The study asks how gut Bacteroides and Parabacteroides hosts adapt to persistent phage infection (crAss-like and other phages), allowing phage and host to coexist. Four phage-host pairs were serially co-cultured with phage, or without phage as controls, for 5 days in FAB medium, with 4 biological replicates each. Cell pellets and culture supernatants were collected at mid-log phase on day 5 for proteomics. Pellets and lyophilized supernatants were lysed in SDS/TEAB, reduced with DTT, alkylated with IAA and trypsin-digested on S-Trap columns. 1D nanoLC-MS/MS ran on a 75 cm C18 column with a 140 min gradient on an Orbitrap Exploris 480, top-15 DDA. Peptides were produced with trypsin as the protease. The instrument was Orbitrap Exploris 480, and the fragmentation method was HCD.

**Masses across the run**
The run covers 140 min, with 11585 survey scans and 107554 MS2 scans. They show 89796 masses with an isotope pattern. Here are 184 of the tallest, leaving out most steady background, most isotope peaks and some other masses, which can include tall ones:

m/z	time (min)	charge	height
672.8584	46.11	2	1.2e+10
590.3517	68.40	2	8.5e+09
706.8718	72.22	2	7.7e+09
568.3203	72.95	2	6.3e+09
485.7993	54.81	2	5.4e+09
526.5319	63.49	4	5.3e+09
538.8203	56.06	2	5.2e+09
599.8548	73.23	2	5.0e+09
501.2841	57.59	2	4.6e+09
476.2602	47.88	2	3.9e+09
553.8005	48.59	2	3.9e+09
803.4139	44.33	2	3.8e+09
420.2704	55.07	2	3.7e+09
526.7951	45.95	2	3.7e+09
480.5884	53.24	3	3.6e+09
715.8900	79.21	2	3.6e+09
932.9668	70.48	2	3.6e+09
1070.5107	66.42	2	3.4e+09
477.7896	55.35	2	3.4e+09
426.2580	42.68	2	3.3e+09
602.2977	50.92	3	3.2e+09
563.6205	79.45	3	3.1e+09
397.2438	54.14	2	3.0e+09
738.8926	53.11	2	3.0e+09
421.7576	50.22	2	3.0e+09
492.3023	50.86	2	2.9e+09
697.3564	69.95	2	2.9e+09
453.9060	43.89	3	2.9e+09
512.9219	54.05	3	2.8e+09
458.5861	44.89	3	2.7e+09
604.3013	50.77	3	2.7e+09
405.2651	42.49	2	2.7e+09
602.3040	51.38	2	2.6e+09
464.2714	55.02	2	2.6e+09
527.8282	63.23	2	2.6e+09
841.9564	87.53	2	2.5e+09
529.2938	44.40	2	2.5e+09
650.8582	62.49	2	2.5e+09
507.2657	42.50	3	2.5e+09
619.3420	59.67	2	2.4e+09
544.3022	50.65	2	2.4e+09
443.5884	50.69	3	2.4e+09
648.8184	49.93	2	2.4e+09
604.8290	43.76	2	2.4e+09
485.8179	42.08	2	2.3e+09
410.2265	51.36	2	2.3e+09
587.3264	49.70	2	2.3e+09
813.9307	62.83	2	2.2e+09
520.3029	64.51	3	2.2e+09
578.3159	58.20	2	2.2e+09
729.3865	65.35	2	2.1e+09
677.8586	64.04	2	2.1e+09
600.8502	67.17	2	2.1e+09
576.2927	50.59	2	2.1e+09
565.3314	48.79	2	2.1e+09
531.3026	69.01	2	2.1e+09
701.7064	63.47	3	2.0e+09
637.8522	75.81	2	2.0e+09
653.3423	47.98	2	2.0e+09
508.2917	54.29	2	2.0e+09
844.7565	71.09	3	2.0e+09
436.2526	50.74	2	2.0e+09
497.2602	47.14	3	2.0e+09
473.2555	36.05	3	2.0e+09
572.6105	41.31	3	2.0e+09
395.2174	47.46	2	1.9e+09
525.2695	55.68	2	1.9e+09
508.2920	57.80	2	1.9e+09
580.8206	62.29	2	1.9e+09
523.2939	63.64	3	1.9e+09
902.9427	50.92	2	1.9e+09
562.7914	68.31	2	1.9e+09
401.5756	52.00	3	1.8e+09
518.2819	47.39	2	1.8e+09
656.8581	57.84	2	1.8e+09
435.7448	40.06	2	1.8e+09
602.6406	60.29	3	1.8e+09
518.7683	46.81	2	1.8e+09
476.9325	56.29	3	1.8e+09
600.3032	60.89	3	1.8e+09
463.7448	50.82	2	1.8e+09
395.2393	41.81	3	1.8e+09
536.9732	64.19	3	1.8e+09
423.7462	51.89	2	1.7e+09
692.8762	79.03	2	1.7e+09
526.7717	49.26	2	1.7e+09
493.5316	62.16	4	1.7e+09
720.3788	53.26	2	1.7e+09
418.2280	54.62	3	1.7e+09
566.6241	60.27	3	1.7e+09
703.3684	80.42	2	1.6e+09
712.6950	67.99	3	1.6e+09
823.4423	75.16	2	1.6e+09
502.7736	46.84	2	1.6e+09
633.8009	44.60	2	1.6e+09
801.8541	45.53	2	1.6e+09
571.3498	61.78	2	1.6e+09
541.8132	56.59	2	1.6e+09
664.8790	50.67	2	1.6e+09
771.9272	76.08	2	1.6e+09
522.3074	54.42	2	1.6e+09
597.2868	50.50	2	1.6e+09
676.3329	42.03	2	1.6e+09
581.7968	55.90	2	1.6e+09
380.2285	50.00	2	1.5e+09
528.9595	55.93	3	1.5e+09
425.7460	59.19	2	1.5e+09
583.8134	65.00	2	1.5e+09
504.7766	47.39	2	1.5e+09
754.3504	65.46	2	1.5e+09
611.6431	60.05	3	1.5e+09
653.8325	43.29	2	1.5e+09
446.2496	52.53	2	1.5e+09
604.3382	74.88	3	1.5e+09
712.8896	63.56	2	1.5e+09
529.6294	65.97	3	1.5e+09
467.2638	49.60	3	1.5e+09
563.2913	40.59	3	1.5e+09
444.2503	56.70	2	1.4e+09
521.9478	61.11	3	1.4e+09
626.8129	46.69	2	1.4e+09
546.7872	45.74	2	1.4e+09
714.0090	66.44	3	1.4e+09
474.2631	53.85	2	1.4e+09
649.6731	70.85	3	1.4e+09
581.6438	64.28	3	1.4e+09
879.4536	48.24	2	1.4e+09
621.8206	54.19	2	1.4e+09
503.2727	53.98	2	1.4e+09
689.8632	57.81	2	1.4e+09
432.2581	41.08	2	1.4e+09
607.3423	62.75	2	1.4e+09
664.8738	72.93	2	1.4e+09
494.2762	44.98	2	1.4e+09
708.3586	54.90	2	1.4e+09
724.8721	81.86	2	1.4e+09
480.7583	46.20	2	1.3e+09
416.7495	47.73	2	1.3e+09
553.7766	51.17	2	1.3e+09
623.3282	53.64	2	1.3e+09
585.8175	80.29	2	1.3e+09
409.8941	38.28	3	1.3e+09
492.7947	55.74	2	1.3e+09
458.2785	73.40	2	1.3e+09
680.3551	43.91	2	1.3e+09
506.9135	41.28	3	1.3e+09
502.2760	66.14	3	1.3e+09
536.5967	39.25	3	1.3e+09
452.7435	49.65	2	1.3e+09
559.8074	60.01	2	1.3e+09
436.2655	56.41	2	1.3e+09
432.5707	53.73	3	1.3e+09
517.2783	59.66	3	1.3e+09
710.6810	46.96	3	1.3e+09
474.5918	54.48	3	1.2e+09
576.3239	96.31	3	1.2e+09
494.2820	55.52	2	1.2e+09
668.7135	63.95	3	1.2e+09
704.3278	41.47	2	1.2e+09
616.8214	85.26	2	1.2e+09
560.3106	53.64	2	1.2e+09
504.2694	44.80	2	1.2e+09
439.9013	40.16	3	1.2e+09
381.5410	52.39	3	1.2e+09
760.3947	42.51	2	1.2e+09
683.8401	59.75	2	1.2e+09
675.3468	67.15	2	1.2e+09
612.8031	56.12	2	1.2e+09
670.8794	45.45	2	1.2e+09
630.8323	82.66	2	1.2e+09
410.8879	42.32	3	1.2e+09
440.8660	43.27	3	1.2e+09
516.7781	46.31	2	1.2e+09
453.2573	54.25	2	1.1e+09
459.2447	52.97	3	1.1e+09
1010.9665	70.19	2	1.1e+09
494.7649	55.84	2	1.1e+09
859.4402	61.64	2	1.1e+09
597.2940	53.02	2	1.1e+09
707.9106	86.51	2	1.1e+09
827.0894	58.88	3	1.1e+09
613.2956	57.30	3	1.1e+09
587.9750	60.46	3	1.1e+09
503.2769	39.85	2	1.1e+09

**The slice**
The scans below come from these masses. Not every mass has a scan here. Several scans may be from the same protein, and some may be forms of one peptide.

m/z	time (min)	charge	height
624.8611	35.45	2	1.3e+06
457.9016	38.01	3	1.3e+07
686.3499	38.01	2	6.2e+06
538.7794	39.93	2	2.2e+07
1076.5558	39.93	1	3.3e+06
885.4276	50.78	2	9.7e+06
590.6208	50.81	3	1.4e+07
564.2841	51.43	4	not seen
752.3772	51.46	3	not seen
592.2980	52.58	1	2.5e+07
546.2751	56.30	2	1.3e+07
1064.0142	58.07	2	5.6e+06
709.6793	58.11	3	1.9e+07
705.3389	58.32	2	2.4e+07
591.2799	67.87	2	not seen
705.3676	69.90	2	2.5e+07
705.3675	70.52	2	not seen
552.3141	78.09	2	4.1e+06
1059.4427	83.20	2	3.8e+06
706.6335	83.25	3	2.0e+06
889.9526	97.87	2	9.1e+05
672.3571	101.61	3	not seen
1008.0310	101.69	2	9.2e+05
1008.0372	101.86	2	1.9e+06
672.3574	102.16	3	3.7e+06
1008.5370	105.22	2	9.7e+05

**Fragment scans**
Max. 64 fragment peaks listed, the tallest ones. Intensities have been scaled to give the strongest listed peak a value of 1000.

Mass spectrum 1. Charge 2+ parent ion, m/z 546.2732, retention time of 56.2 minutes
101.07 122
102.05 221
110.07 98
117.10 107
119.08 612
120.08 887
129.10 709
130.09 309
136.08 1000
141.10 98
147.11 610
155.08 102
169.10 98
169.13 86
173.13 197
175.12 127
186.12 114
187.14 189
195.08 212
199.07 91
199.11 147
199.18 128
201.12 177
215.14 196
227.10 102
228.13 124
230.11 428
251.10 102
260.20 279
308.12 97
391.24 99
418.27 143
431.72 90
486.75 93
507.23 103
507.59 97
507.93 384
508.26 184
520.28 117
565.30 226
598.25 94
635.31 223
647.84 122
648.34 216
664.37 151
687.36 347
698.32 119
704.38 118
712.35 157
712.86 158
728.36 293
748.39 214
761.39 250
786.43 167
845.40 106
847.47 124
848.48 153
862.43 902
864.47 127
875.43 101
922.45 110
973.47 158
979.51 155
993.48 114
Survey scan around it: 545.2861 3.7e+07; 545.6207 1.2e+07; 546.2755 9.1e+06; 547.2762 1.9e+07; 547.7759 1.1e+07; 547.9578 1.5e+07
Possible identities:
- TQNLDEMLK (firm, 99%)
From: TraB/GumN family protein (DWX27_12695, A0AAQ0LMC9, Bacteroides intestinalis)
Identified fragments: 862.43 = y7, 129.10 = y1-H2O, 147.11 = y1, 230.11 = b2, 130.09 = y1-NH3, 260.20 = y2, 635.31 = y5, 102.05 = immonium E, 748.39 = y6, 973.47 = y8-NH3, 101.07 = immonium Q, 520.28 = y4, 391.24 = y3, 486.75 = y8-H2O^2+, 431.72 = y7^2+

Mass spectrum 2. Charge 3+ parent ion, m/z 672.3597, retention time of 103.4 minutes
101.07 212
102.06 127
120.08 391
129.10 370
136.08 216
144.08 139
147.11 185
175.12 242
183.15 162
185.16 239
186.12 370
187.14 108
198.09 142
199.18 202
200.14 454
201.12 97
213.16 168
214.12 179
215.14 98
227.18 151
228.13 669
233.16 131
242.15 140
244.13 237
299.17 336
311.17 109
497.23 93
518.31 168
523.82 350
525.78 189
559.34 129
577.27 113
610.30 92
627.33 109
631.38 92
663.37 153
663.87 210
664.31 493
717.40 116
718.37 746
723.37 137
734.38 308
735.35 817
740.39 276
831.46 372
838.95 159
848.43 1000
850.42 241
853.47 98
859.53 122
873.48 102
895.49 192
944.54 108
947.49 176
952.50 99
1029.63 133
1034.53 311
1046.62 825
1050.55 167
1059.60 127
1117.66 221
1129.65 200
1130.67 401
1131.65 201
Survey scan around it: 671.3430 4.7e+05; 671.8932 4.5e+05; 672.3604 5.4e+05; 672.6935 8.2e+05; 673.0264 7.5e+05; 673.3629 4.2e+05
Possible identities:
- ILQDNGVLQSVIASC(cam)LER (firm, 99%)
From: 3-deoxy-D-manno-octulosonate 8-phosphate phosphatase KdsC (DWX27_21055, A0A415NDG0, Bacteroides intestinalis)
Identified fragments: 848.43 = y7, 735.35 = y6, 664.31 = y5, 1034.53 = y9, 740.39 = b7, 175.12 = y1, 101.07 = immonium Q, 199.18 = a2, 947.49 = y8, 1050.55 = b10-H2O, 227.18 = b2, 723.37 = b7-NH3, 102.06 = immonium E, 577.27 = y4, 853.47 = b8

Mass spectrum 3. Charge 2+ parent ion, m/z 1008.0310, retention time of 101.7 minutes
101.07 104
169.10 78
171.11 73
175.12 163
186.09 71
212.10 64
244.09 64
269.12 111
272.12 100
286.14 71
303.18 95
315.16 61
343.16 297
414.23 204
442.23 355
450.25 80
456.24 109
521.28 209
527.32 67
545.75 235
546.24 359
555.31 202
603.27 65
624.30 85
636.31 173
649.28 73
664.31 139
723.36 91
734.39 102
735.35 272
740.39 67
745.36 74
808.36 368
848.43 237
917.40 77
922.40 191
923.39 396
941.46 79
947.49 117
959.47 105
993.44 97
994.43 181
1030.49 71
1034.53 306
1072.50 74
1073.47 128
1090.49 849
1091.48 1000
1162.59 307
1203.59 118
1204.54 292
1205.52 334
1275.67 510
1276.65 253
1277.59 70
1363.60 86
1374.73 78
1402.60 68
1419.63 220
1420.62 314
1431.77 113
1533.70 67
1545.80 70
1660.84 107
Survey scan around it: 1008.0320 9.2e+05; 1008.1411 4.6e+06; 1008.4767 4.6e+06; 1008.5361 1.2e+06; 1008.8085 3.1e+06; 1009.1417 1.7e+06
Same neutral mass as scan 2, in a different charge state, but 2 min earlier. Recurring here: that scan's b7, y1, y5, y6, y7, y8 and y9.
Possible identities:
- ILQDNGVLQSVIASC(cam)LER (firm, 99%)
From: 3-deoxy-D-manno-octulosonate 8-phosphate phosphatase KdsC (DWX27_21055, A0A415NDG0, Bacteroides intestinalis)
Identified fragments: 1275.67 = y11, 1162.59 = y10, 1034.53 = y9, 735.35 = y6, 848.43 = y7, 175.12 = y1, 664.31 = y5, 947.49 = y8, 1431.77 = y13, 1660.84 = y15, 101.07 = immonium Q, 723.36 = b7-NH3, 624.30 = b6-NH3, 1374.73 = y12, 1545.80 = y14, 740.39 = b7, 315.16 = QSV internal
Likely co-fragmented peptide: VADGVISTSEMIGQTLGSANPANGDDAFQR, 3+, precursor 1007.81. Ions: 171.11 = b2, 286.14 = b3, 303.18 = y2, 343.16 = b4, 442.23 = b5, 450.25 = y3, 521.28 = y4, 555.31 = b6, 636.31 = y5, 808.36 = y7, 922.40 = y8, 959.47 = b10, 993.44 = y9, 1090.49 = y10, 1203.59 = b12, 1419.63 = y14

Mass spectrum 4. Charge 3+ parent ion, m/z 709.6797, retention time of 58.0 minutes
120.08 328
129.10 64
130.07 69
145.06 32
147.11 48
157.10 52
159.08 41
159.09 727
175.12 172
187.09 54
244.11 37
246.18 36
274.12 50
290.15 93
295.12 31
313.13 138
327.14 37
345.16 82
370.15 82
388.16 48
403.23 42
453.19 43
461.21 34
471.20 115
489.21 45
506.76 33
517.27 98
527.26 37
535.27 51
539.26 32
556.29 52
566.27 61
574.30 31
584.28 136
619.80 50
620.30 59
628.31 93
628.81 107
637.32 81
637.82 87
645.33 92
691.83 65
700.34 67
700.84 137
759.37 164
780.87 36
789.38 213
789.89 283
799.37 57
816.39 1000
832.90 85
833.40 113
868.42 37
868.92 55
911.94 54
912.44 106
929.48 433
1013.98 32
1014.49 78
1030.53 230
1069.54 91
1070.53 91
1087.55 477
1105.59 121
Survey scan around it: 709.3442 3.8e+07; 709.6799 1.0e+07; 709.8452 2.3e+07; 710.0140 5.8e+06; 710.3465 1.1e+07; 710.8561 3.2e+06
Possible identities:
- VGFSASPC(cam)NTPDYVKQEVK selected as M+1 (firm, 98%)
From: 3-deoxy-D-manno-octulosonate 8-phosphate phosphatase KdsC (DWX27_21055, A0A415NDG0, Bacteroides intestinalis)
Identified fragments: 120.08 = immonium F, 789.89 = y13^2+ M+1, 789.38 = y13^2+, 1105.59 = y9, 833.40 = y14^2+ M+1, 912.44 = y16^2+ M+1, 628.31 = b7-H2O, 832.90 = y14^2+, 1014.49 = y18^2+ M+1, 129.10 = a2, 868.92 = y15^2+ M+1, 911.94 = y16^2+, 157.10 = b2, 147.11 = y1, 868.42 = y15^2+, 780.87 = y13-NH3^2+, 246.18 = y2, 1013.98 = y18^2+

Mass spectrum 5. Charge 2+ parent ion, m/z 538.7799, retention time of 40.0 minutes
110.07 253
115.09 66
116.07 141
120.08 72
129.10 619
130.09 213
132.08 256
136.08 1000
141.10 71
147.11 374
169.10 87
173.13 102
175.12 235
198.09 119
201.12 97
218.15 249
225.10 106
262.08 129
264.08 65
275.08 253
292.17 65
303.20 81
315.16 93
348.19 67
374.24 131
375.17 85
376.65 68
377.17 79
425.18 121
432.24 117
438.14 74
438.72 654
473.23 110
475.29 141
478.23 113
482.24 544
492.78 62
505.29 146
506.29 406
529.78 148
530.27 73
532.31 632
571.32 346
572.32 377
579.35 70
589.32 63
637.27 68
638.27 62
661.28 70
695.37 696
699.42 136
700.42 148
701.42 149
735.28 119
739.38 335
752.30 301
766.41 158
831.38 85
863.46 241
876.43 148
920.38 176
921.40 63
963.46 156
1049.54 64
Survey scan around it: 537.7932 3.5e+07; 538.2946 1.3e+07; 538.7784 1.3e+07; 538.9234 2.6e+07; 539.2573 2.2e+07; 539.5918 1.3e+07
Possible identities:
- ISHC(cam)YIGVK (firm, 99%)
From: 3-deoxy-D-manno-octulosonate 8-phosphate phosphatase KdsC (DWX27_21055, A0A415NDG0, Bacteroides intestinalis)
Identified fragments: 136.08 = immonium Y, 438.72 = y7^2+, 129.10 = y1-H2O, 482.24 = y8^2+, 147.11 = y1, 739.38 = y6, 110.07 = immonium H, 130.09 = y1-NH3, 963.46 = y8, 876.43 = y7, 529.78 = p-H2O^2+, 473.23 = y8-H2O^2+, 173.13 = a2, 201.12 = b2, 831.38 = b7, 303.20 = y3, 530.27 = p-NH3^2+, 579.35 = y5, 661.28 = b5
Likely co-fragmented peptide: NC(cam)YKADPAYGTGVAK, 3+, precursor 538.92. Ions: 218.15 = y2, 275.08 = b2, 374.24 = y4, 438.14 = b3, 475.29 = y5, 532.31 = y6, 695.37 = y7, 752.30 = b6, 766.41 = y8, 863.46 = y9

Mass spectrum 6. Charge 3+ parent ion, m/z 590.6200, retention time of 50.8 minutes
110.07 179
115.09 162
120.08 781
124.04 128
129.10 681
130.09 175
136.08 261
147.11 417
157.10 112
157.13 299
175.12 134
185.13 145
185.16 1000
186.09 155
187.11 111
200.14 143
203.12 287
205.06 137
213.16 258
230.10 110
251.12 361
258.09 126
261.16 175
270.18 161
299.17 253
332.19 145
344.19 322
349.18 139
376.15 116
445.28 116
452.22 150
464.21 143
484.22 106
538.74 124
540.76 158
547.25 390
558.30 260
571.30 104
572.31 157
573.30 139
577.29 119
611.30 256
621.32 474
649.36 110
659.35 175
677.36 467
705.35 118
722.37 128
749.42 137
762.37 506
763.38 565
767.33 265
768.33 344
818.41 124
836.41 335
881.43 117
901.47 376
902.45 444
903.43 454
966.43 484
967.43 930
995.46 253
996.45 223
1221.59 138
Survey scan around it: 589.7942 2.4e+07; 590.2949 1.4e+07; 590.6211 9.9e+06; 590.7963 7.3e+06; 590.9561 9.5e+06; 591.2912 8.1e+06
Possible identities:
- KVGFSASPC(cam)NTPDYVK (good, 90%)
From: 3-deoxy-D-manno-octulosonate 8-phosphate phosphatase KdsC (DWX27_21055, A0A415NDG0, Bacteroides intestinalis)
Identified fragments: 120.08 = immonium F, 129.10 = y1-H2O, 621.32 = y5, 677.36 = b7, 147.11 = y1, 547.25 = y9^2+, 836.41 = y7, 136.08 = immonium Y, 996.45 = y8, 130.09 = y1-NH3, 659.35 = b7-H2O, 573.30 = b6-NH3, 722.37 = y6, 538.74 = y9-NH3^2+, 705.35 = y6-NH3, 376.15 = PDY internal
Likely co-fragmented peptide: VIGM(ox)GGALDSSR, 2+, precursor 589.79. Ions: 175.12 = y1, 213.16 = b2, 270.18 = b3, 349.18 = y3, 464.21 = y4, 577.29 = y5, 762.37 = y8, 966.43 = y10

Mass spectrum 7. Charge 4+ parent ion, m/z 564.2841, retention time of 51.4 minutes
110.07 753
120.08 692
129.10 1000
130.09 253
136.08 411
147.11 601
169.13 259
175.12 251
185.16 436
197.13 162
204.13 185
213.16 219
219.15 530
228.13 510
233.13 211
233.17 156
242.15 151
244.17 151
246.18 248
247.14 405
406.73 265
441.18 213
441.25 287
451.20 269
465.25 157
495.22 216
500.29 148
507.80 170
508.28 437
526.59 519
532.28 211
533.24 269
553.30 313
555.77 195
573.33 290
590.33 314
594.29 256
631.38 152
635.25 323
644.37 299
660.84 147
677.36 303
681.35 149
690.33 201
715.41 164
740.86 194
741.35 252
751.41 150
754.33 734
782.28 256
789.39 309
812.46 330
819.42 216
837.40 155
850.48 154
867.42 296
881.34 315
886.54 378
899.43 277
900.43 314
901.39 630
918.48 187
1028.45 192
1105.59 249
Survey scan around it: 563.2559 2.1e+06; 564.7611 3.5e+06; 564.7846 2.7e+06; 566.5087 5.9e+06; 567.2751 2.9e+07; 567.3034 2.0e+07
Relative to scan 6, the neutral mass is about 484.27 Da heavier. The peaks in common include scan 6's b7 and y1. Moved by the same mass, divided by the ion's charge: scan 6's y5 to 1105.59 (y9 here), y9^2+ to 789.39 (y13^2+ here).
Possible identities:
- KVGFSASPC(cam)NTPDYVKQEVK (good, 90%)
From: 3-deoxy-D-manno-octulosonate 8-phosphate phosphatase KdsC (DWX27_21055, A0A415NDG0, Bacteroides intestinalis)
Identified fragments: 129.10 = y1-H2O, 754.33 = b14-NH3^2+, 120.08 = immonium F, 147.11 = y1, 526.59 = y13^3+, 136.08 = immonium Y, 590.33 = b6, 553.30 = y9^2+, 789.39 = y13^2+, 677.36 = b7, 867.42 = b16-H2O^2+, 130.09 = y1-NH3, 1105.59 = y9, 246.18 = y2, 740.86 = y12^2+, 631.38 = y5, 660.84 = y11^2+

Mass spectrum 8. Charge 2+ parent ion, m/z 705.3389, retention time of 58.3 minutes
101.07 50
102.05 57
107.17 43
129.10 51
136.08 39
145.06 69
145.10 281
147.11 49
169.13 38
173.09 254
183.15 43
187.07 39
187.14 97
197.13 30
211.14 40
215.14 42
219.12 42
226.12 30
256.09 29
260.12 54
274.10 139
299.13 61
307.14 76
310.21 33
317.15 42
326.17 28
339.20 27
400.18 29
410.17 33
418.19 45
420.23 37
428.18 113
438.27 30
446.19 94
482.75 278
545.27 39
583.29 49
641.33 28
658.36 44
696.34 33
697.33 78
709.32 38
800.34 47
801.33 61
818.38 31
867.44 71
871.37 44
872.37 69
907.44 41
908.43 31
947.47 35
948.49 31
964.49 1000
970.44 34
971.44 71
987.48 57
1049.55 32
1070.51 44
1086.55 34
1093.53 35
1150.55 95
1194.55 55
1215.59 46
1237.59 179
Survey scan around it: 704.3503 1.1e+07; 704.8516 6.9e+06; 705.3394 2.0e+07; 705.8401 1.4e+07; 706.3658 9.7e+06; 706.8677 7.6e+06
Possible identities:
- TASGEPGLNYLC(cam)K (firm, 99%)
From: Anaerobic sulfatase-maturation protein (DWZ32_04455, A0AB37MC46, Bacteroides intestinalis)
Identified fragments: 964.49 = y8, 145.10 = a2, 482.75 = y8^2+, 173.09 = b2, 1237.59 = y11, 274.10 = SGE internal, 428.18 = b5-H2O, 1150.55 = y10, 446.19 = b5, 697.33 = y5, 307.14 = y2, 867.44 = y7, 145.06 = SG internal, 299.13 = b4-H2O, 102.05 = immonium E, 260.12 = b3, 129.10 = y1-H2O, 147.11 = y1, 583.29 = y4, 418.19 = a5, 658.36 = PGLNYL internal, 317.15 = b4, 545.27 = PGLNY internal, 187.07 = GE internal, 136.08 = immonium Y, 420.23 = y3, 947.47 = y8-NH3, 1093.53 = y9, 696.34 = p-H2O^2+, 256.09 = SGE-H2O internal
Likely co-fragmented peptide: GAPIVVAGGYGM(ox)GSR, 2+, precursor 704.35. Ions: 226.12 = b3, 339.20 = b4, 438.27 = b5, 800.34 = y8, 871.37 = y9, 970.44 = y10

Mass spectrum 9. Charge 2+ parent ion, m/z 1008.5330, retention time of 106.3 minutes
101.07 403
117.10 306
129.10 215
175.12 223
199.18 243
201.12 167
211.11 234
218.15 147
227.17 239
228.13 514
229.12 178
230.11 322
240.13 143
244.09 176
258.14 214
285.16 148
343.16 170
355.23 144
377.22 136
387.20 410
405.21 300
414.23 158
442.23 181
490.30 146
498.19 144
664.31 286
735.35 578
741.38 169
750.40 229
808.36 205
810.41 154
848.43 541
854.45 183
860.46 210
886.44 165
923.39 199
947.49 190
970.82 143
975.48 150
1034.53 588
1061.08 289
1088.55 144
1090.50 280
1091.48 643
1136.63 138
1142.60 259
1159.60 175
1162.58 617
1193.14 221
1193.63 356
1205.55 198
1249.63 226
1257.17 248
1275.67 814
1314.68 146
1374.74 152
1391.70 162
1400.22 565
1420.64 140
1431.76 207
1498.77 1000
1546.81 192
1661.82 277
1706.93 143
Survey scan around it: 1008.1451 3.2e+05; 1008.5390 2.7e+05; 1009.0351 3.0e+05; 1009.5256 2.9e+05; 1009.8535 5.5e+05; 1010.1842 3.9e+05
Compared with scan 2, this peptide measures about 0.99 Da heavier. The peaks in common include scan 2's b2, y1, y5, y6, y7, y8 and y9. Shifted by that mass: scan 2's b7 to 741.38, b8 to 854.45.
Possible identities:
- ILQDN(deam)GVLQSVIASC(cam)LER (good, 90%)
From: 3-deoxy-D-manno-octulosonate 8-phosphate phosphatase KdsC (DWX27_21055, A0A415NDG0, Bacteroides intestinalis)
Identified fragments: 1275.67 = y11, 1162.58 = y10, 1034.53 = y9, 735.35 = y6, 848.43 = y7, 101.07 = immonium Q, 664.31 = y5, 1661.82 = y15, 199.18 = a2, 227.17 = b2, 175.12 = y1, 1431.76 = y13, 1546.81 = y14, 947.49 = y8, 854.45 = b8, 741.38 = b7, 886.44 = y16-H2O^2+, 1374.74 = y12, 355.23 = b3

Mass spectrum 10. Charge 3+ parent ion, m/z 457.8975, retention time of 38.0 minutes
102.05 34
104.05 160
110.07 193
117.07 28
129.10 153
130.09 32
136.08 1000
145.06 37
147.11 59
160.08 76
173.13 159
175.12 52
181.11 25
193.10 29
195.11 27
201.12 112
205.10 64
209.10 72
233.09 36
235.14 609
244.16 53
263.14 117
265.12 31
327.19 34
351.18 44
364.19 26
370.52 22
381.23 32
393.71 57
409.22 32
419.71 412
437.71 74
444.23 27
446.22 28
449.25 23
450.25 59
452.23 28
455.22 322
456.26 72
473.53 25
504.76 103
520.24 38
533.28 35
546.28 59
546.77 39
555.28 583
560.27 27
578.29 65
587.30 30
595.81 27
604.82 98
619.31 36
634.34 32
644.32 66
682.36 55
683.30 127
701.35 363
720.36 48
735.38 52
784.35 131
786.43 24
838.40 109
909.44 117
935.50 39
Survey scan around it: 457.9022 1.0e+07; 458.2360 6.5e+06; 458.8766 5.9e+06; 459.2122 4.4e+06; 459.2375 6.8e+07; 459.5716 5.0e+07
Possible identities:
- YVTVAHGGHGAFR (good, 90%)
From: 3-deoxy-D-manno-octulosonate 8-phosphate phosphatase KdsC (DWX27_21055, A0A415NDG0, Bacteroides intestinalis)
Identified fragments: 136.08 = immonium Y, 235.14 = a2, 555.28 = y11^2+, 419.71 = y8^2+, 701.35 = y7, 455.22 = y9^2+, 110.07 = immonium H, 173.13 = VT-CO internal, 909.44 = y9, 263.14 = b2, 201.12 = VT internal, 838.40 = y8, 504.76 = y10^2+, 604.82 = y12^2+, 209.10 = AH internal, 644.32 = y6, 546.28 = y11-H2O^2+, 450.25 = y4, 175.12 = y1, 351.18 = y7^2+, 546.77 = y11-NH3^2+, 409.22 = TVAH internal, 587.30 = y5, 595.81 = y12-H2O^2+, 364.19 = b3, 181.11 = AH-CO internal, 370.52 = y11^3+

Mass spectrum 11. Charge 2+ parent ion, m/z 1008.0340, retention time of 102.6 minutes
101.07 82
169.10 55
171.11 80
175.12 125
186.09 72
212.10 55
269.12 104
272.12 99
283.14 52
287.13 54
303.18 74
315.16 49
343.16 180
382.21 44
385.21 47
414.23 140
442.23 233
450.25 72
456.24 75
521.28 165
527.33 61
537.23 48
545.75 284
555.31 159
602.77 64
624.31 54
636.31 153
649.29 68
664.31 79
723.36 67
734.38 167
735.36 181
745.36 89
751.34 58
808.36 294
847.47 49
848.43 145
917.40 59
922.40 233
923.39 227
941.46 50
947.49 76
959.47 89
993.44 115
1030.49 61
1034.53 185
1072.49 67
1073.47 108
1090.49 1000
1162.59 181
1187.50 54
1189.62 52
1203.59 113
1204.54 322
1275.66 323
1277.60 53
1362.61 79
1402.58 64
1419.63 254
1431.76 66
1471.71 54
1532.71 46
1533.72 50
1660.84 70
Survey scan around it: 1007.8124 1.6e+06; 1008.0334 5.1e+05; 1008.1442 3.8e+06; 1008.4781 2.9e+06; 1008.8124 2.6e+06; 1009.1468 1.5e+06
The same neutral mass as scan 2, in a different charge state. Shared peaks include that scan's y1, y5, y6, y7, y8 and y9.
Possible identities:
- ILQDNGVLQSVIASC(cam)LER (firm, 99%)
From: 3-deoxy-D-manno-octulosonate 8-phosphate phosphatase KdsC (DWX27_21055, A0A415NDG0, Bacteroides intestinalis)
Identified fragments: 1275.66 = y11, 1034.53 = y9, 735.36 = y6, 1162.59 = y10, 848.43 = y7, 175.12 = y1, 101.07 = immonium Q, 664.31 = y5, 947.49 = y8, 1660.84 = y15, 723.36 = b7-NH3, 1431.76 = y13, 287.13 = y2-NH3, 315.16 = QSV internal
Likely co-fragmented peptide: VADGVISTSEMIGQTLGSANPANGDDAFQR, 3+, precursor 1007.81. Ions: 171.11 = b2, 303.18 = y2, 343.16 = b4, 442.23 = b5, 450.25 = y3, 521.28 = y4, 555.31 = b6, 636.31 = y5, 751.34 = y6, 808.36 = y7, 922.40 = y8, 959.47 = b10, 993.44 = y9, 1090.49 = y10, 1203.59 = b12, 1362.61 = y13, 1419.63 = y14, 1532.71 = y15

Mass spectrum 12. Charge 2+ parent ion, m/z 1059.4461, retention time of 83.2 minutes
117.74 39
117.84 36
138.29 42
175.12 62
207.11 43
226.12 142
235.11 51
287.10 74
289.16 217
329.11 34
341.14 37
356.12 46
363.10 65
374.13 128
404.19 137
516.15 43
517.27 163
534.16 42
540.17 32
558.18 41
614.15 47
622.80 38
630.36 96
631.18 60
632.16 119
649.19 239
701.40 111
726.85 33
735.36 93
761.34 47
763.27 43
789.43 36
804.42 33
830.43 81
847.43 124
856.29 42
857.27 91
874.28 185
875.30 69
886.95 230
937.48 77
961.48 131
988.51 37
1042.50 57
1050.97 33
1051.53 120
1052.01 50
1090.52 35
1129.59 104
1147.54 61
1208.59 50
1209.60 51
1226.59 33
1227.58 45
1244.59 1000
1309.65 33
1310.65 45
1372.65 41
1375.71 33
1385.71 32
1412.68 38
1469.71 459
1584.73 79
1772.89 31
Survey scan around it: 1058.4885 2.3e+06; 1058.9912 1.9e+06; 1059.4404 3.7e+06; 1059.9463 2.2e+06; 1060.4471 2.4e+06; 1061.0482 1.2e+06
Possible identities:
- DGNSC(cam)DPQPGEMEALLDNR (firm, 99%)
From: TraB/GumN family protein (DWX27_12695, A0AAQ0LMC9, Bacteroides intestinalis)
Identified fragments: 1244.59 = y11, 1469.71 = y13, 649.19 = b6, 289.16 = y2, 517.27 = y4, 226.12 = PQ internal, 404.19 = y3, 961.48 = y8, 374.13 = b4, 632.16 = b6-NH3, 701.40 = y6, 630.36 = y5, 735.36 = y13^2+, 857.27 = b8-NH3, 830.43 = y7, 1584.73 = y14, 287.10 = b3, 363.10 = SC(cam)D internal, 175.12 = y1, 1147.54 = y10, 631.18 = b6-H2O, 356.12 = b4-H2O, 1227.58 = y11-NH3, 516.15 = b5-H2O, 534.16 = b5, 856.29 = b8-H2O, 1372.65 = y12, 622.80 = y11^2+, 341.14 = DPQ internal, 1090.52 = y9, 726.85 = y13-NH3^2+, 1226.59 = y11-H2O

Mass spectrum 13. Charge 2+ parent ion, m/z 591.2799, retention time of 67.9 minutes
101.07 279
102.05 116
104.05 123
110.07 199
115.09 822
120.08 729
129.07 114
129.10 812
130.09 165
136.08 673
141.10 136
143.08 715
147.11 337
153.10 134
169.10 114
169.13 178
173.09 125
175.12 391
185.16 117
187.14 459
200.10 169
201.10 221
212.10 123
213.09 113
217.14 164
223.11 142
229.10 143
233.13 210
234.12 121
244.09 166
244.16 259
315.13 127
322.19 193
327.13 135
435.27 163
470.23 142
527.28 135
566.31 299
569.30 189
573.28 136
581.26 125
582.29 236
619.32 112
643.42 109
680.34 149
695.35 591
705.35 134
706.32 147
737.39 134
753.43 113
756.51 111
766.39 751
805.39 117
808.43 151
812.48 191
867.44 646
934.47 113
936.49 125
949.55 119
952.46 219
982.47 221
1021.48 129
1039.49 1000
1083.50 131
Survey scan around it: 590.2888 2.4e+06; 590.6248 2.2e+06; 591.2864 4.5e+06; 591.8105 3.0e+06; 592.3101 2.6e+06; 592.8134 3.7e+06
Possible identities:
- AAGDTAEMLFR (good, 90%)
From: NADH-quinone oxidoreductase subunit M (DWW10_19080, A0A412XY81, Bacteroides intestinalis)
Identified fragments: 1039.49 = y9, 115.09 = a2, 766.39 = y6, 120.08 = immonium F, 143.08 = b2, 867.44 = y7, 695.35 = y5, 175.12 = y1, 566.31 = y4, 101.07 = AG-CO internal, 982.47 = y8, 322.19 = y2, 200.10 = b3, 244.09 = AGD internal, 435.27 = y3, 1021.48 = y9-H2O, 315.13 = b4, 173.09 = TA internal, 104.05 = immonium M, 102.05 = immonium E, 129.07 = AG internal

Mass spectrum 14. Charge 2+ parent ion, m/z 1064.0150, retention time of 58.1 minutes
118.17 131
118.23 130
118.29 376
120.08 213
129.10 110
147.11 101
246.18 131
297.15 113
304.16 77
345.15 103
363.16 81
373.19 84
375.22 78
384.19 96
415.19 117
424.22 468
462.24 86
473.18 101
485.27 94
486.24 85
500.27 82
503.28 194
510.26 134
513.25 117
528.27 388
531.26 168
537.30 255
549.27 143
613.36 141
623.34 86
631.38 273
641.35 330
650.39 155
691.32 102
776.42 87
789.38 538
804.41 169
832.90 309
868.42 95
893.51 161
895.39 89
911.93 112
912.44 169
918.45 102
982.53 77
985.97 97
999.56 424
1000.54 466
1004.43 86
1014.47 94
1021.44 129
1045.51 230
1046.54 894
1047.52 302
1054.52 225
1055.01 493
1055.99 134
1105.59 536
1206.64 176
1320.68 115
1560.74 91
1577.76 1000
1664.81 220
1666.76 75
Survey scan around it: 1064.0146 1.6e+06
Possible identities:
- VGFSASPC(cam)NTPDYVKQEVK selected as M+1 (firm, 99%)
From: 3-deoxy-D-manno-octulosonate 8-phosphate phosphatase KdsC (DWX27_21055, A0A415NDG0, Bacteroides intestinalis)
Identified fragments: 1577.76 = y13, 789.38 = y13^2+, 1105.59 = y9, 1055.01 = p-NH3^2+, 832.90 = y14^2+, 631.38 = y5, 1664.81 = y14, 120.08 = immonium F, 503.28 = y4, 1206.64 = y10, 912.44 = y16^2+ M+1, 531.26 = b6-H2O, 893.51 = y7, 549.27 = b6, 246.18 = y2, 1021.44 = b10, 1320.68 = y11, 911.93 = y16^2+, 129.10 = a2, 473.18 = PC(cam)NT internal, 147.11 = y1, 868.42 = y15^2+, 485.27 = y4-H2O, 1560.74 = y13-NH3, 462.24 = b5, 373.19 = b4-H2O, 375.22 = y3, 304.16 = b3

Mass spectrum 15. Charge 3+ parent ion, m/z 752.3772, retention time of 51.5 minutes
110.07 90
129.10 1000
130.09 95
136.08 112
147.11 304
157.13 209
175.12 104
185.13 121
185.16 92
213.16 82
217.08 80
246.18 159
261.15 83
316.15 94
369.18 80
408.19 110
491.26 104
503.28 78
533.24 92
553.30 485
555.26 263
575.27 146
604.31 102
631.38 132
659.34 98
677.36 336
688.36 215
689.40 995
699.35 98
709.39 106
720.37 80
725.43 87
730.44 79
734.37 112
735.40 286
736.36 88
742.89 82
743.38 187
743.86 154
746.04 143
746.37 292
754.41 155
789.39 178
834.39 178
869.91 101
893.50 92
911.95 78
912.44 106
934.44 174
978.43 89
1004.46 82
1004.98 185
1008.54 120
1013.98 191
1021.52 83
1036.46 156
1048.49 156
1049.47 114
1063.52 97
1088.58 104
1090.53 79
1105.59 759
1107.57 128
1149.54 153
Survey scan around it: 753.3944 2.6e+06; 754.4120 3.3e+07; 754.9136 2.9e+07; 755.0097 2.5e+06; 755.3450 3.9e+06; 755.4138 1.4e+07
Possible identities:
- KVGFSASPC(cam)NTPDYVKQEVK selected as M+1 (firm, 99%)
From: 3-deoxy-D-manno-octulosonate 8-phosphate phosphatase KdsC (DWX27_21055, A0A415NDG0, Bacteroides intestinalis)
Identified fragments: 129.10 = y1-H2O, 1105.59 = y9, 553.30 = y9^2+, 677.36 = b7, 147.11 = y1, 746.37 = p-NH3^3+, 1013.98 = y18^2+, 1004.98 = b18^2+, 789.39 = y13^2+, 934.44 = b9, 246.18 = y2, 1048.49 = b10, 1149.54 = b11, 575.27 = b11^2+, 746.04 = p-H2O^3+, 631.38 = y5, 1008.54 = y8, 136.08 = immonium Y, 1088.58 = y9-NH3, 659.34 = b7-H2O, 1063.52 = y19^2+, 130.09 = y1-NH3, 893.50 = y7, 730.44 = y6, 503.28 = y4, 911.95 = y16^2+

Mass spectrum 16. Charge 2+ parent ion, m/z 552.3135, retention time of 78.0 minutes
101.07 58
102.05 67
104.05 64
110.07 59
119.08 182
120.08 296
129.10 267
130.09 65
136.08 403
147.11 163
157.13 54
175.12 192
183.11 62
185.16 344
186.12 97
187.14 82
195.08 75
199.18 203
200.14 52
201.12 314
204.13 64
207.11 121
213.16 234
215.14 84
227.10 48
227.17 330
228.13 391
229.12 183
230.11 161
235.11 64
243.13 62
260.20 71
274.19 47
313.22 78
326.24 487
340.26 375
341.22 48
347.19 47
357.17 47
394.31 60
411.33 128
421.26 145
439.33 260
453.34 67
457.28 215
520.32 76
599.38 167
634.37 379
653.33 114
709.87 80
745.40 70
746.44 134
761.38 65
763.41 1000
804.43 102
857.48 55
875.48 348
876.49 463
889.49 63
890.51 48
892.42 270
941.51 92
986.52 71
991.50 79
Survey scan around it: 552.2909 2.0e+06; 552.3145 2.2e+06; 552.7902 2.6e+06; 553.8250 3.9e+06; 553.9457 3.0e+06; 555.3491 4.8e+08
Possible identities:
- GGLIENVFVR (firm, 99%)
From: Polygalacturonase (pgl_2, A0A6N2SN14, Bacteroides intestinalis)
Identified fragments: 763.41 = y6, 876.49 = y7, 228.13 = b3, 634.37 = y5, 120.08 = immonium F, 175.12 = y1, 421.26 = y3, 313.22 = a4, 520.32 = y4, 745.40 = y6-H2O, 102.05 = immonium E, 200.14 = a3, 341.22 = b4, 357.17 = IEN internal, 274.19 = y2
Likely co-fragmented peptide: IVMDWIAEK, 2+, precursor 552.79. Ions: 147.11 = y1, 213.16 = b2, 347.19 = y3, 761.38 = y6, 892.42 = y7, 991.50 = y8

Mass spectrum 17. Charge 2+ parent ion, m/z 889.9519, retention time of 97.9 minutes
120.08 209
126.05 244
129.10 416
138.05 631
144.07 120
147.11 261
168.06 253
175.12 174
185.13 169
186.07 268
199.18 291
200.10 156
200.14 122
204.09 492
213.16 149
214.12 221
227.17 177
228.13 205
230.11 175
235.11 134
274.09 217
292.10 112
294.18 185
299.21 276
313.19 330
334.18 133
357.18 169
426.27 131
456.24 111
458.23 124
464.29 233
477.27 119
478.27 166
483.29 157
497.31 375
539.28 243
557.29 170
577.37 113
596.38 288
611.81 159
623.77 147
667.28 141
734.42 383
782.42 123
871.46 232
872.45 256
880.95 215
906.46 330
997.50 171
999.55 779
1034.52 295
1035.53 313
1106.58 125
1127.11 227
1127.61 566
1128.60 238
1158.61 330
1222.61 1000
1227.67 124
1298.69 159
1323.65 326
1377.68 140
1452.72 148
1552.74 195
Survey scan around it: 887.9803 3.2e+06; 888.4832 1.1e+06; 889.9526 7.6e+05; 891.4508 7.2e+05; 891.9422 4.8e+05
Possible identities:
- VGGLETPQSQLDM(ox)LFK (firm, 99%)
From: TraB/GumN family protein (DWX27_12695, A0AAQ0LMC9, Bacteroides intestinalis)
Identified fragments: 1222.61 = y10, 129.10 = a2, 1158.61 = y10-CH4SO, 1323.65 = y11, 147.11 = y1, 539.28 = b6-H2O, 214.12 = b3, 880.95 = p-H2O^2+, 120.08 = immonium F, 228.13 = GGL internal, 294.18 = y2, 997.50 = b10, 557.29 = b6, 357.18 = QLD internal, 611.81 = y10^2+, 1452.72 = y12, 782.42 = b8, 456.24 = b5

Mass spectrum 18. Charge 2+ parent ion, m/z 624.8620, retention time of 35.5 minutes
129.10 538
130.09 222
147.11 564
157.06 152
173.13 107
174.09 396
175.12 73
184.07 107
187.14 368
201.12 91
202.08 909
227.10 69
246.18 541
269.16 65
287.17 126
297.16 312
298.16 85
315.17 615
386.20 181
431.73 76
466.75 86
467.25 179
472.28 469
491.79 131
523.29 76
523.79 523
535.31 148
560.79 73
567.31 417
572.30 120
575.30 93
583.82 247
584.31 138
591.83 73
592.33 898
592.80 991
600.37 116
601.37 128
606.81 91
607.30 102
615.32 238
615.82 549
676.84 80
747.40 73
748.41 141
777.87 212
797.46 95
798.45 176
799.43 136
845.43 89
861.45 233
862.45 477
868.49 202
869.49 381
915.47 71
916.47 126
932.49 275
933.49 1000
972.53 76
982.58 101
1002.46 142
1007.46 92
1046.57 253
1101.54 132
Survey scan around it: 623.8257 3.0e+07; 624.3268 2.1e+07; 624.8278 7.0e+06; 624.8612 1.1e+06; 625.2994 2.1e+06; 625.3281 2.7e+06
Possible identities: unidentified
Part of the spectrum fits: NSLANM(ox)KPEVK, 2+, precursor 623.83. Ions: 147.11 = y1, 202.08 = b2, 246.18 = y2, 315.17 = b3, 386.20 = b4, 472.28 = y4, 600.37 = y5, 747.40 = y6, 861.45 = y7, 932.49 = y8

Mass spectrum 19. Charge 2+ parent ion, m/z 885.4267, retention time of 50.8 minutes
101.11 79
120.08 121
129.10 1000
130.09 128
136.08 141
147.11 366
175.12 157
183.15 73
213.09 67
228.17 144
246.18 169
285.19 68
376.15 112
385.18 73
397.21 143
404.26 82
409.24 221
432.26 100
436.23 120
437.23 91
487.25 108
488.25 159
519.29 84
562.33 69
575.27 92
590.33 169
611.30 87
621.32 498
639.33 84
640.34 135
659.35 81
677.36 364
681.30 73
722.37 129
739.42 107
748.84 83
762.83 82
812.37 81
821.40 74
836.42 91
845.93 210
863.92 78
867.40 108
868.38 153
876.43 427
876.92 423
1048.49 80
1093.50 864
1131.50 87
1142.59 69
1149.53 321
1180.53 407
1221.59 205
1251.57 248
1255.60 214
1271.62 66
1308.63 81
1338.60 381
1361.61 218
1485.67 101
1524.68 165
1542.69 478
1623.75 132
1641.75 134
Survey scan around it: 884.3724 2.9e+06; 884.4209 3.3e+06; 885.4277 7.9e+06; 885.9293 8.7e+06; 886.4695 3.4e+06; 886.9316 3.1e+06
The same neutral mass as scan 6, at another charge and at about the same time. The peaks in common include that scan's b7, y1, y5, y6 and y7.
Possible identities:
- KVGFSASPC(cam)NTPDYVK (firm, 99%)
From: 3-deoxy-D-manno-octulosonate 8-phosphate phosphatase KdsC (DWX27_21055, A0A415NDG0, Bacteroides intestinalis)
Identified fragments: 129.10 = y1-H2O, 1093.50 = y9, 621.32 = y5, 1542.69 = y14, 876.43 = p-H2O^2+, 876.92 = p-NH3^2+, 1180.53 = y10, 1338.60 = y12, 147.11 = y1, 677.36 = b7, 1149.53 = b11, 1251.57 = y11, 409.24 = y3, 1361.61 = b13, 590.33 = b6, 246.18 = y2, 1524.68 = b14, 228.17 = b2, 136.08 = immonium Y, 1641.75 = y15, 1623.75 = b15, 722.37 = y6, 130.09 = y1-NH3, 120.08 = immonium F, 376.15 = PDY internal, 1485.67 = y13, 432.26 = b4, 575.27 = b11^2+, 836.42 = y7, 519.29 = b5, 404.26 = a4, 762.83 = b14^2+, 812.37 = b15^2+, 659.35 = b7-H2O, 1048.49 = b10, 101.11 = a1, 681.30 = b13^2+, 562.33 = a6, 285.19 = b3, 213.09 = PD internal

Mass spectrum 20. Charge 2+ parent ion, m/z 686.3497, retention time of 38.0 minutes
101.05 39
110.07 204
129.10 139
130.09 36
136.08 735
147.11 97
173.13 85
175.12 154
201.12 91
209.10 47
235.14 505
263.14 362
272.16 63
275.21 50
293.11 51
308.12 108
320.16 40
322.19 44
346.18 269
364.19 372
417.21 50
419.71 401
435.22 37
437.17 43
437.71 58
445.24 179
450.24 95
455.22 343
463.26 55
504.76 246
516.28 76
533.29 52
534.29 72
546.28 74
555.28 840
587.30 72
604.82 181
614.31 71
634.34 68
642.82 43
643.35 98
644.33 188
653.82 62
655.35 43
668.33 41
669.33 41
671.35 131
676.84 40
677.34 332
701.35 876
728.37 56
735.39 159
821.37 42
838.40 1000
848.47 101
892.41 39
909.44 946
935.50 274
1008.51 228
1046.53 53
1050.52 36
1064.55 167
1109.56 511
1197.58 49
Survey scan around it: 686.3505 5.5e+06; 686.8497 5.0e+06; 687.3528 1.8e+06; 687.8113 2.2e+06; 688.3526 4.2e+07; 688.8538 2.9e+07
The same neutral mass as scan 10, at another charge and at about the same time. Shared peaks include that scan's y7, y8, y8^2+, y9, y9^2+, y10^2+, y11^2+ and y12^2+.
Possible identities:
- YVTVAHGGHGAFR (firm, 99%)
From: 3-deoxy-D-manno-octulosonate 8-phosphate phosphatase KdsC (DWX27_21055, A0A415NDG0, Bacteroides intestinalis)
Identified fragments: 838.40 = y8, 909.44 = y9, 701.35 = y7, 555.28 = y11^2+, 136.08 = immonium Y, 1109.56 = y11, 235.14 = a2, 419.71 = y8^2+, 364.19 = b3, 263.14 = b2, 455.22 = y9^2+, 677.34 = p-H2O^2+, 346.18 = b3-H2O, 504.76 = y10^2+, 1008.51 = y10, 110.07 = immonium H, 644.33 = y6, 604.82 = y12^2+, 445.24 = b4-H2O, 175.12 = y1, 671.35 = b6, 643.35 = a6, 450.24 = y4, 201.12 = VT internal, 173.13 = VT-CO internal, 516.28 = b5-H2O, 546.28 = y11-H2O^2+, 587.30 = y5, 534.29 = b5, 272.16 = TVA internal, 728.37 = b7, 463.26 = b4, 1197.58 = b12, 209.10 = AH internal, 322.19 = y2, 821.37 = y8-NH3, 892.41 = y9-NH3, 1050.52 = b11
Likely co-fragmented peptide: SGYESLTTEEKK, 2+, precursor 686.33. Ions: 147.11 = y1, 275.21 = y2, 308.12 = b3, 437.17 = b4, 533.29 = y4, 634.34 = y5, 735.39 = y6, 848.47 = y7, 935.50 = y8, 1064.55 = y9

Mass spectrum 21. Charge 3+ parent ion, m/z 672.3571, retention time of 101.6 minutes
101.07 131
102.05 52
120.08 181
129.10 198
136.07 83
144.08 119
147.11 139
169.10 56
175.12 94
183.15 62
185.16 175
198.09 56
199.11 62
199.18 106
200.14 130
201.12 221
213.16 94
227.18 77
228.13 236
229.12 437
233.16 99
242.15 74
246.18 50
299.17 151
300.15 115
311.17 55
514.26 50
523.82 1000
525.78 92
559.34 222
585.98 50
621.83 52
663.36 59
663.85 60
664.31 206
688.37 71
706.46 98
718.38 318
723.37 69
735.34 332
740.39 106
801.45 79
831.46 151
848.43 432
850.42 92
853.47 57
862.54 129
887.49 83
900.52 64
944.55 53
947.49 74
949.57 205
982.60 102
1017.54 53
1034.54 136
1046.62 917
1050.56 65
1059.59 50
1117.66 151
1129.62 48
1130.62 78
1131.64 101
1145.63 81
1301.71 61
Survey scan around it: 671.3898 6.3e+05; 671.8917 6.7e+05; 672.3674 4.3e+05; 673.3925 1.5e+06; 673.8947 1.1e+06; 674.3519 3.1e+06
The same neutral mass as scan 3, in a different charge state and at about the same time. Recurring here: scan 3's b7, y1, y5, y6, y7, y8 and y9.
Possible identities:
- ILQDNGVLQSVIASC(cam)LER (firm, 99%)
From: 3-deoxy-D-manno-octulosonate 8-phosphate phosphatase KdsC (DWX27_21055, A0A415NDG0, Bacteroides intestinalis)
Identified fragments: 848.43 = y7, 735.34 = y6, 664.31 = y5, 1034.54 = y9, 101.07 = immonium Q, 199.18 = a2, 740.39 = b7, 175.12 = y1, 227.18 = b2, 947.49 = y8, 723.37 = b7-NH3, 1050.56 = b10-H2O, 853.47 = b8, 102.05 = immonium E

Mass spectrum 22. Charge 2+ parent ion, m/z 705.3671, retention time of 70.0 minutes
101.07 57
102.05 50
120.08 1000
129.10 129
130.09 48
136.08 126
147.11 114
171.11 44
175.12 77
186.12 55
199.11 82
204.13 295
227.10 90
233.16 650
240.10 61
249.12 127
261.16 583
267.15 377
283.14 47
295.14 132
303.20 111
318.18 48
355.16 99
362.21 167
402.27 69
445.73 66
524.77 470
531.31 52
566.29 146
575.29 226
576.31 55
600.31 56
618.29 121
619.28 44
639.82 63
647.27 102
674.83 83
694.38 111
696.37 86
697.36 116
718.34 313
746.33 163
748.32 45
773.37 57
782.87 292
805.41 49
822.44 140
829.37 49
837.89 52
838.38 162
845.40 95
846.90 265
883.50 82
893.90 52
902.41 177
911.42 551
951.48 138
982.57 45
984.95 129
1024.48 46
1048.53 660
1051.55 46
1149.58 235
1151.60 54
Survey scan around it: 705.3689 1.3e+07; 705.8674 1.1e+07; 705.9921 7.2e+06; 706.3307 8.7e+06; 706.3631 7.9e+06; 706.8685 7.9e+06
Possible identities:
- LFTPEQYEVVGK (firm, 99%)
From: TraB/GumN family protein (DWX27_12695, A0AAQ0LMC9, Bacteroides intestinalis)
Identified fragments: 120.08 = immonium F, 1048.53 = y9, 233.16 = a2, 261.16 = b2, 524.77 = y9^2+, 204.13 = y2, 1149.58 = y10, 575.29 = y10^2+, 362.21 = b3, 746.33 = PEQYEV internal, 566.29 = y10-H2O^2+, 822.44 = y7, 951.48 = y8, 129.10 = y1-H2O, 249.12 = FT internal, 136.08 = immonium Y, 147.11 = y1, 694.38 = y6, 303.20 = y3, 647.27 = PEQYE internal, 355.16 = PEQ internal, 227.10 = PE internal, 199.11 = TP internal, 402.27 = y4, 639.82 = y11-H2O^2+, 101.07 = immonium Q, 186.12 = y2-H2O, 531.31 = y5, 102.05 = immonium E, 805.41 = y7-NH3, 130.09 = y1-NH3, 171.11 = TP-CO internal

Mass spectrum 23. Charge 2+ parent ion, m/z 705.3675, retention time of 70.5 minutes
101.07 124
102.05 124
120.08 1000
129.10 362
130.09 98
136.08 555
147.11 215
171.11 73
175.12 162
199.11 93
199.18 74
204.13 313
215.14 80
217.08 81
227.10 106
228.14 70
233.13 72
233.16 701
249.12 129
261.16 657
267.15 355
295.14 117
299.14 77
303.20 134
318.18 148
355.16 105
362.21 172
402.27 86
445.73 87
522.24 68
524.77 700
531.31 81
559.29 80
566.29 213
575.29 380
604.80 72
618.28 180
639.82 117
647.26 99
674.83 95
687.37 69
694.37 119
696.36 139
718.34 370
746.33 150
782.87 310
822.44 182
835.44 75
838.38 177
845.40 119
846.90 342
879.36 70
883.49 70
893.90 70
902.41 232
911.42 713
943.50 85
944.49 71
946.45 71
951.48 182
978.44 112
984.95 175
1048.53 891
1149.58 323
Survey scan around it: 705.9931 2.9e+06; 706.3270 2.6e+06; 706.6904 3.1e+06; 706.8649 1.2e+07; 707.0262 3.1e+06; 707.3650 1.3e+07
The same precursor as scan 22. Shared peaks include scan 22's y5, y6, y7, y8, y9, y9^2+, y10 and y10^2+.
Possible identities:
- LFTPEQYEVVGK (firm, 99%)
From: TraB/GumN family protein (DWX27_12695, A0AAQ0LMC9, Bacteroides intestinalis)
Identified fragments: 120.08 = immonium F, 1048.53 = y9, 233.16 = a2, 524.77 = y9^2+, 261.16 = b2, 136.08 = immonium Y, 575.29 = y10^2+, 129.10 = y1-H2O, 1149.58 = y10, 204.13 = y2, 147.11 = y1, 566.29 = y10-H2O^2+, 822.44 = y7, 951.48 = y8, 362.21 = b3, 696.36 = p-H2O^2+, 303.20 = y3, 249.12 = FT internal, 102.05 = immonium E, 101.07 = immonium Q, 694.37 = y6, 639.82 = y11-H2O^2+, 227.10 = PE internal, 355.16 = PEQ internal, 647.26 = PEQYE internal, 130.09 = y1-NH3, 199.11 = TP internal, 402.27 = y4, 531.31 = y5, 171.11 = TP-CO internal

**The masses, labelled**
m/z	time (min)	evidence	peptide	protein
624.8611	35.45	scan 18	unassigned	-
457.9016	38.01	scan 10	YVTVAHGGHGAFR	3-deoxy-D-manno-octulosonate 8-phosphate phosphatase KdsC (A0A415NDG0)
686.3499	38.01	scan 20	YVTVAHGGHGAFR	3-deoxy-D-manno-octulosonate 8-phosphate phosphatase KdsC (A0A415NDG0)
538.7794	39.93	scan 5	ISHC(cam)YIGVK	3-deoxy-D-manno-octulosonate 8-phosphate phosphatase KdsC (A0A415NDG0)
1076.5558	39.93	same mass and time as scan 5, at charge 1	ISHC(cam)YIGVK	3-deoxy-D-manno-octulosonate 8-phosphate phosphatase KdsC (A0A415NDG0)
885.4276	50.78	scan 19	KVGFSASPC(cam)NTPDYVK	3-deoxy-D-manno-octulosonate 8-phosphate phosphatase KdsC (A0A415NDG0)
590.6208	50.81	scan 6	KVGFSASPC(cam)NTPDYVK	3-deoxy-D-manno-octulosonate 8-phosphate phosphatase KdsC (A0A415NDG0)
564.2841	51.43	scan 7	KVGFSASPC(cam)NTPDYVKQEVK	3-deoxy-D-manno-octulosonate 8-phosphate phosphatase KdsC (A0A415NDG0)
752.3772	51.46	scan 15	KVGFSASPC(cam)NTPDYVKQEVK selected as M+1	3-deoxy-D-manno-octulosonate 8-phosphate phosphatase KdsC (A0A415NDG0)
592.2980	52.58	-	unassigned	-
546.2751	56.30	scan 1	TQNLDEMLK	TraB/GumN family protein (A0AAQ0LMC9)
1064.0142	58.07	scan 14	VGFSASPC(cam)NTPDYVKQEVK selected as M+1	3-deoxy-D-manno-octulosonate 8-phosphate phosphatase KdsC (A0A415NDG0)
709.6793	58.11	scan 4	VGFSASPC(cam)NTPDYVKQEVK selected as M+1	3-deoxy-D-manno-octulosonate 8-phosphate phosphatase KdsC (A0A415NDG0)
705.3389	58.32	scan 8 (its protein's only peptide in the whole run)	TASGEPGLNYLC(cam)K	Anaerobic sulfatase-maturation protein (A0AB37MC46) (rests on one peptide)
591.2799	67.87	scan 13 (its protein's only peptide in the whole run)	AAGDTAEMLFR	NADH-quinone oxidoreductase subunit M (A0A412XY81) (rests on one peptide)
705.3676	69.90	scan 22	LFTPEQYEVVGK	TraB/GumN family protein (A0AAQ0LMC9)
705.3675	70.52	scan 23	LFTPEQYEVVGK	TraB/GumN family protein (A0AAQ0LMC9)
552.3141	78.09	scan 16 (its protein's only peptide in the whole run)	GGLIENVFVR	Polygalacturonase (A0A6N2SN14) (rests on one peptide)
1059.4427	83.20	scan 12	DGNSC(cam)DPQPGEMEALLDNR	TraB/GumN family protein (A0AAQ0LMC9)
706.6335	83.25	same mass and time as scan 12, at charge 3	DGNSC(cam)DPQPGEMEALLDNR	TraB/GumN family protein (A0AAQ0LMC9)
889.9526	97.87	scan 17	VGGLETPQSQLDM(ox)LFK	TraB/GumN family protein (A0AAQ0LMC9)
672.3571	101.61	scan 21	ILQDNGVLQSVIASC(cam)LER	3-deoxy-D-manno-octulosonate 8-phosphate phosphatase KdsC (A0A415NDG0)
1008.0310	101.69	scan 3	ILQDNGVLQSVIASC(cam)LER	3-deoxy-D-manno-octulosonate 8-phosphate phosphatase KdsC (A0A415NDG0)
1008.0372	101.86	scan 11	ILQDNGVLQSVIASC(cam)LER	3-deoxy-D-manno-octulosonate 8-phosphate phosphatase KdsC (A0A415NDG0)
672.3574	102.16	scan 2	ILQDNGVLQSVIASC(cam)LER	3-deoxy-D-manno-octulosonate 8-phosphate phosphatase KdsC (A0A415NDG0)
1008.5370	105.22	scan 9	ILQDN(deam)GVLQSVIASC(cam)LER	3-deoxy-D-manno-octulosonate 8-phosphate phosphatase KdsC (A0A415NDG0)

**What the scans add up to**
- Scans 1, 12, 17, 22 and 23: 4 peptides of TraB/GumN family protein (DWX27_12695, A0AAQ0LMC9, Bacteroides intestinalis). These scans cover residues 97-108, 166-181, 215-223 and 229-247 of its 294 residues.
- Scans 2, 3, 4, 5, 6, 7, 9, 10, 11, 14, 15, 19, 20 and 21: 6 peptides of 3-deoxy-D-manno-octulosonate 8-phosphate phosphatase KdsC (DWX27_21055, A0A415NDG0, Bacteroides intestinalis). These scans cover residues 69-77, 112-144 and 150-167 of its 167 residues.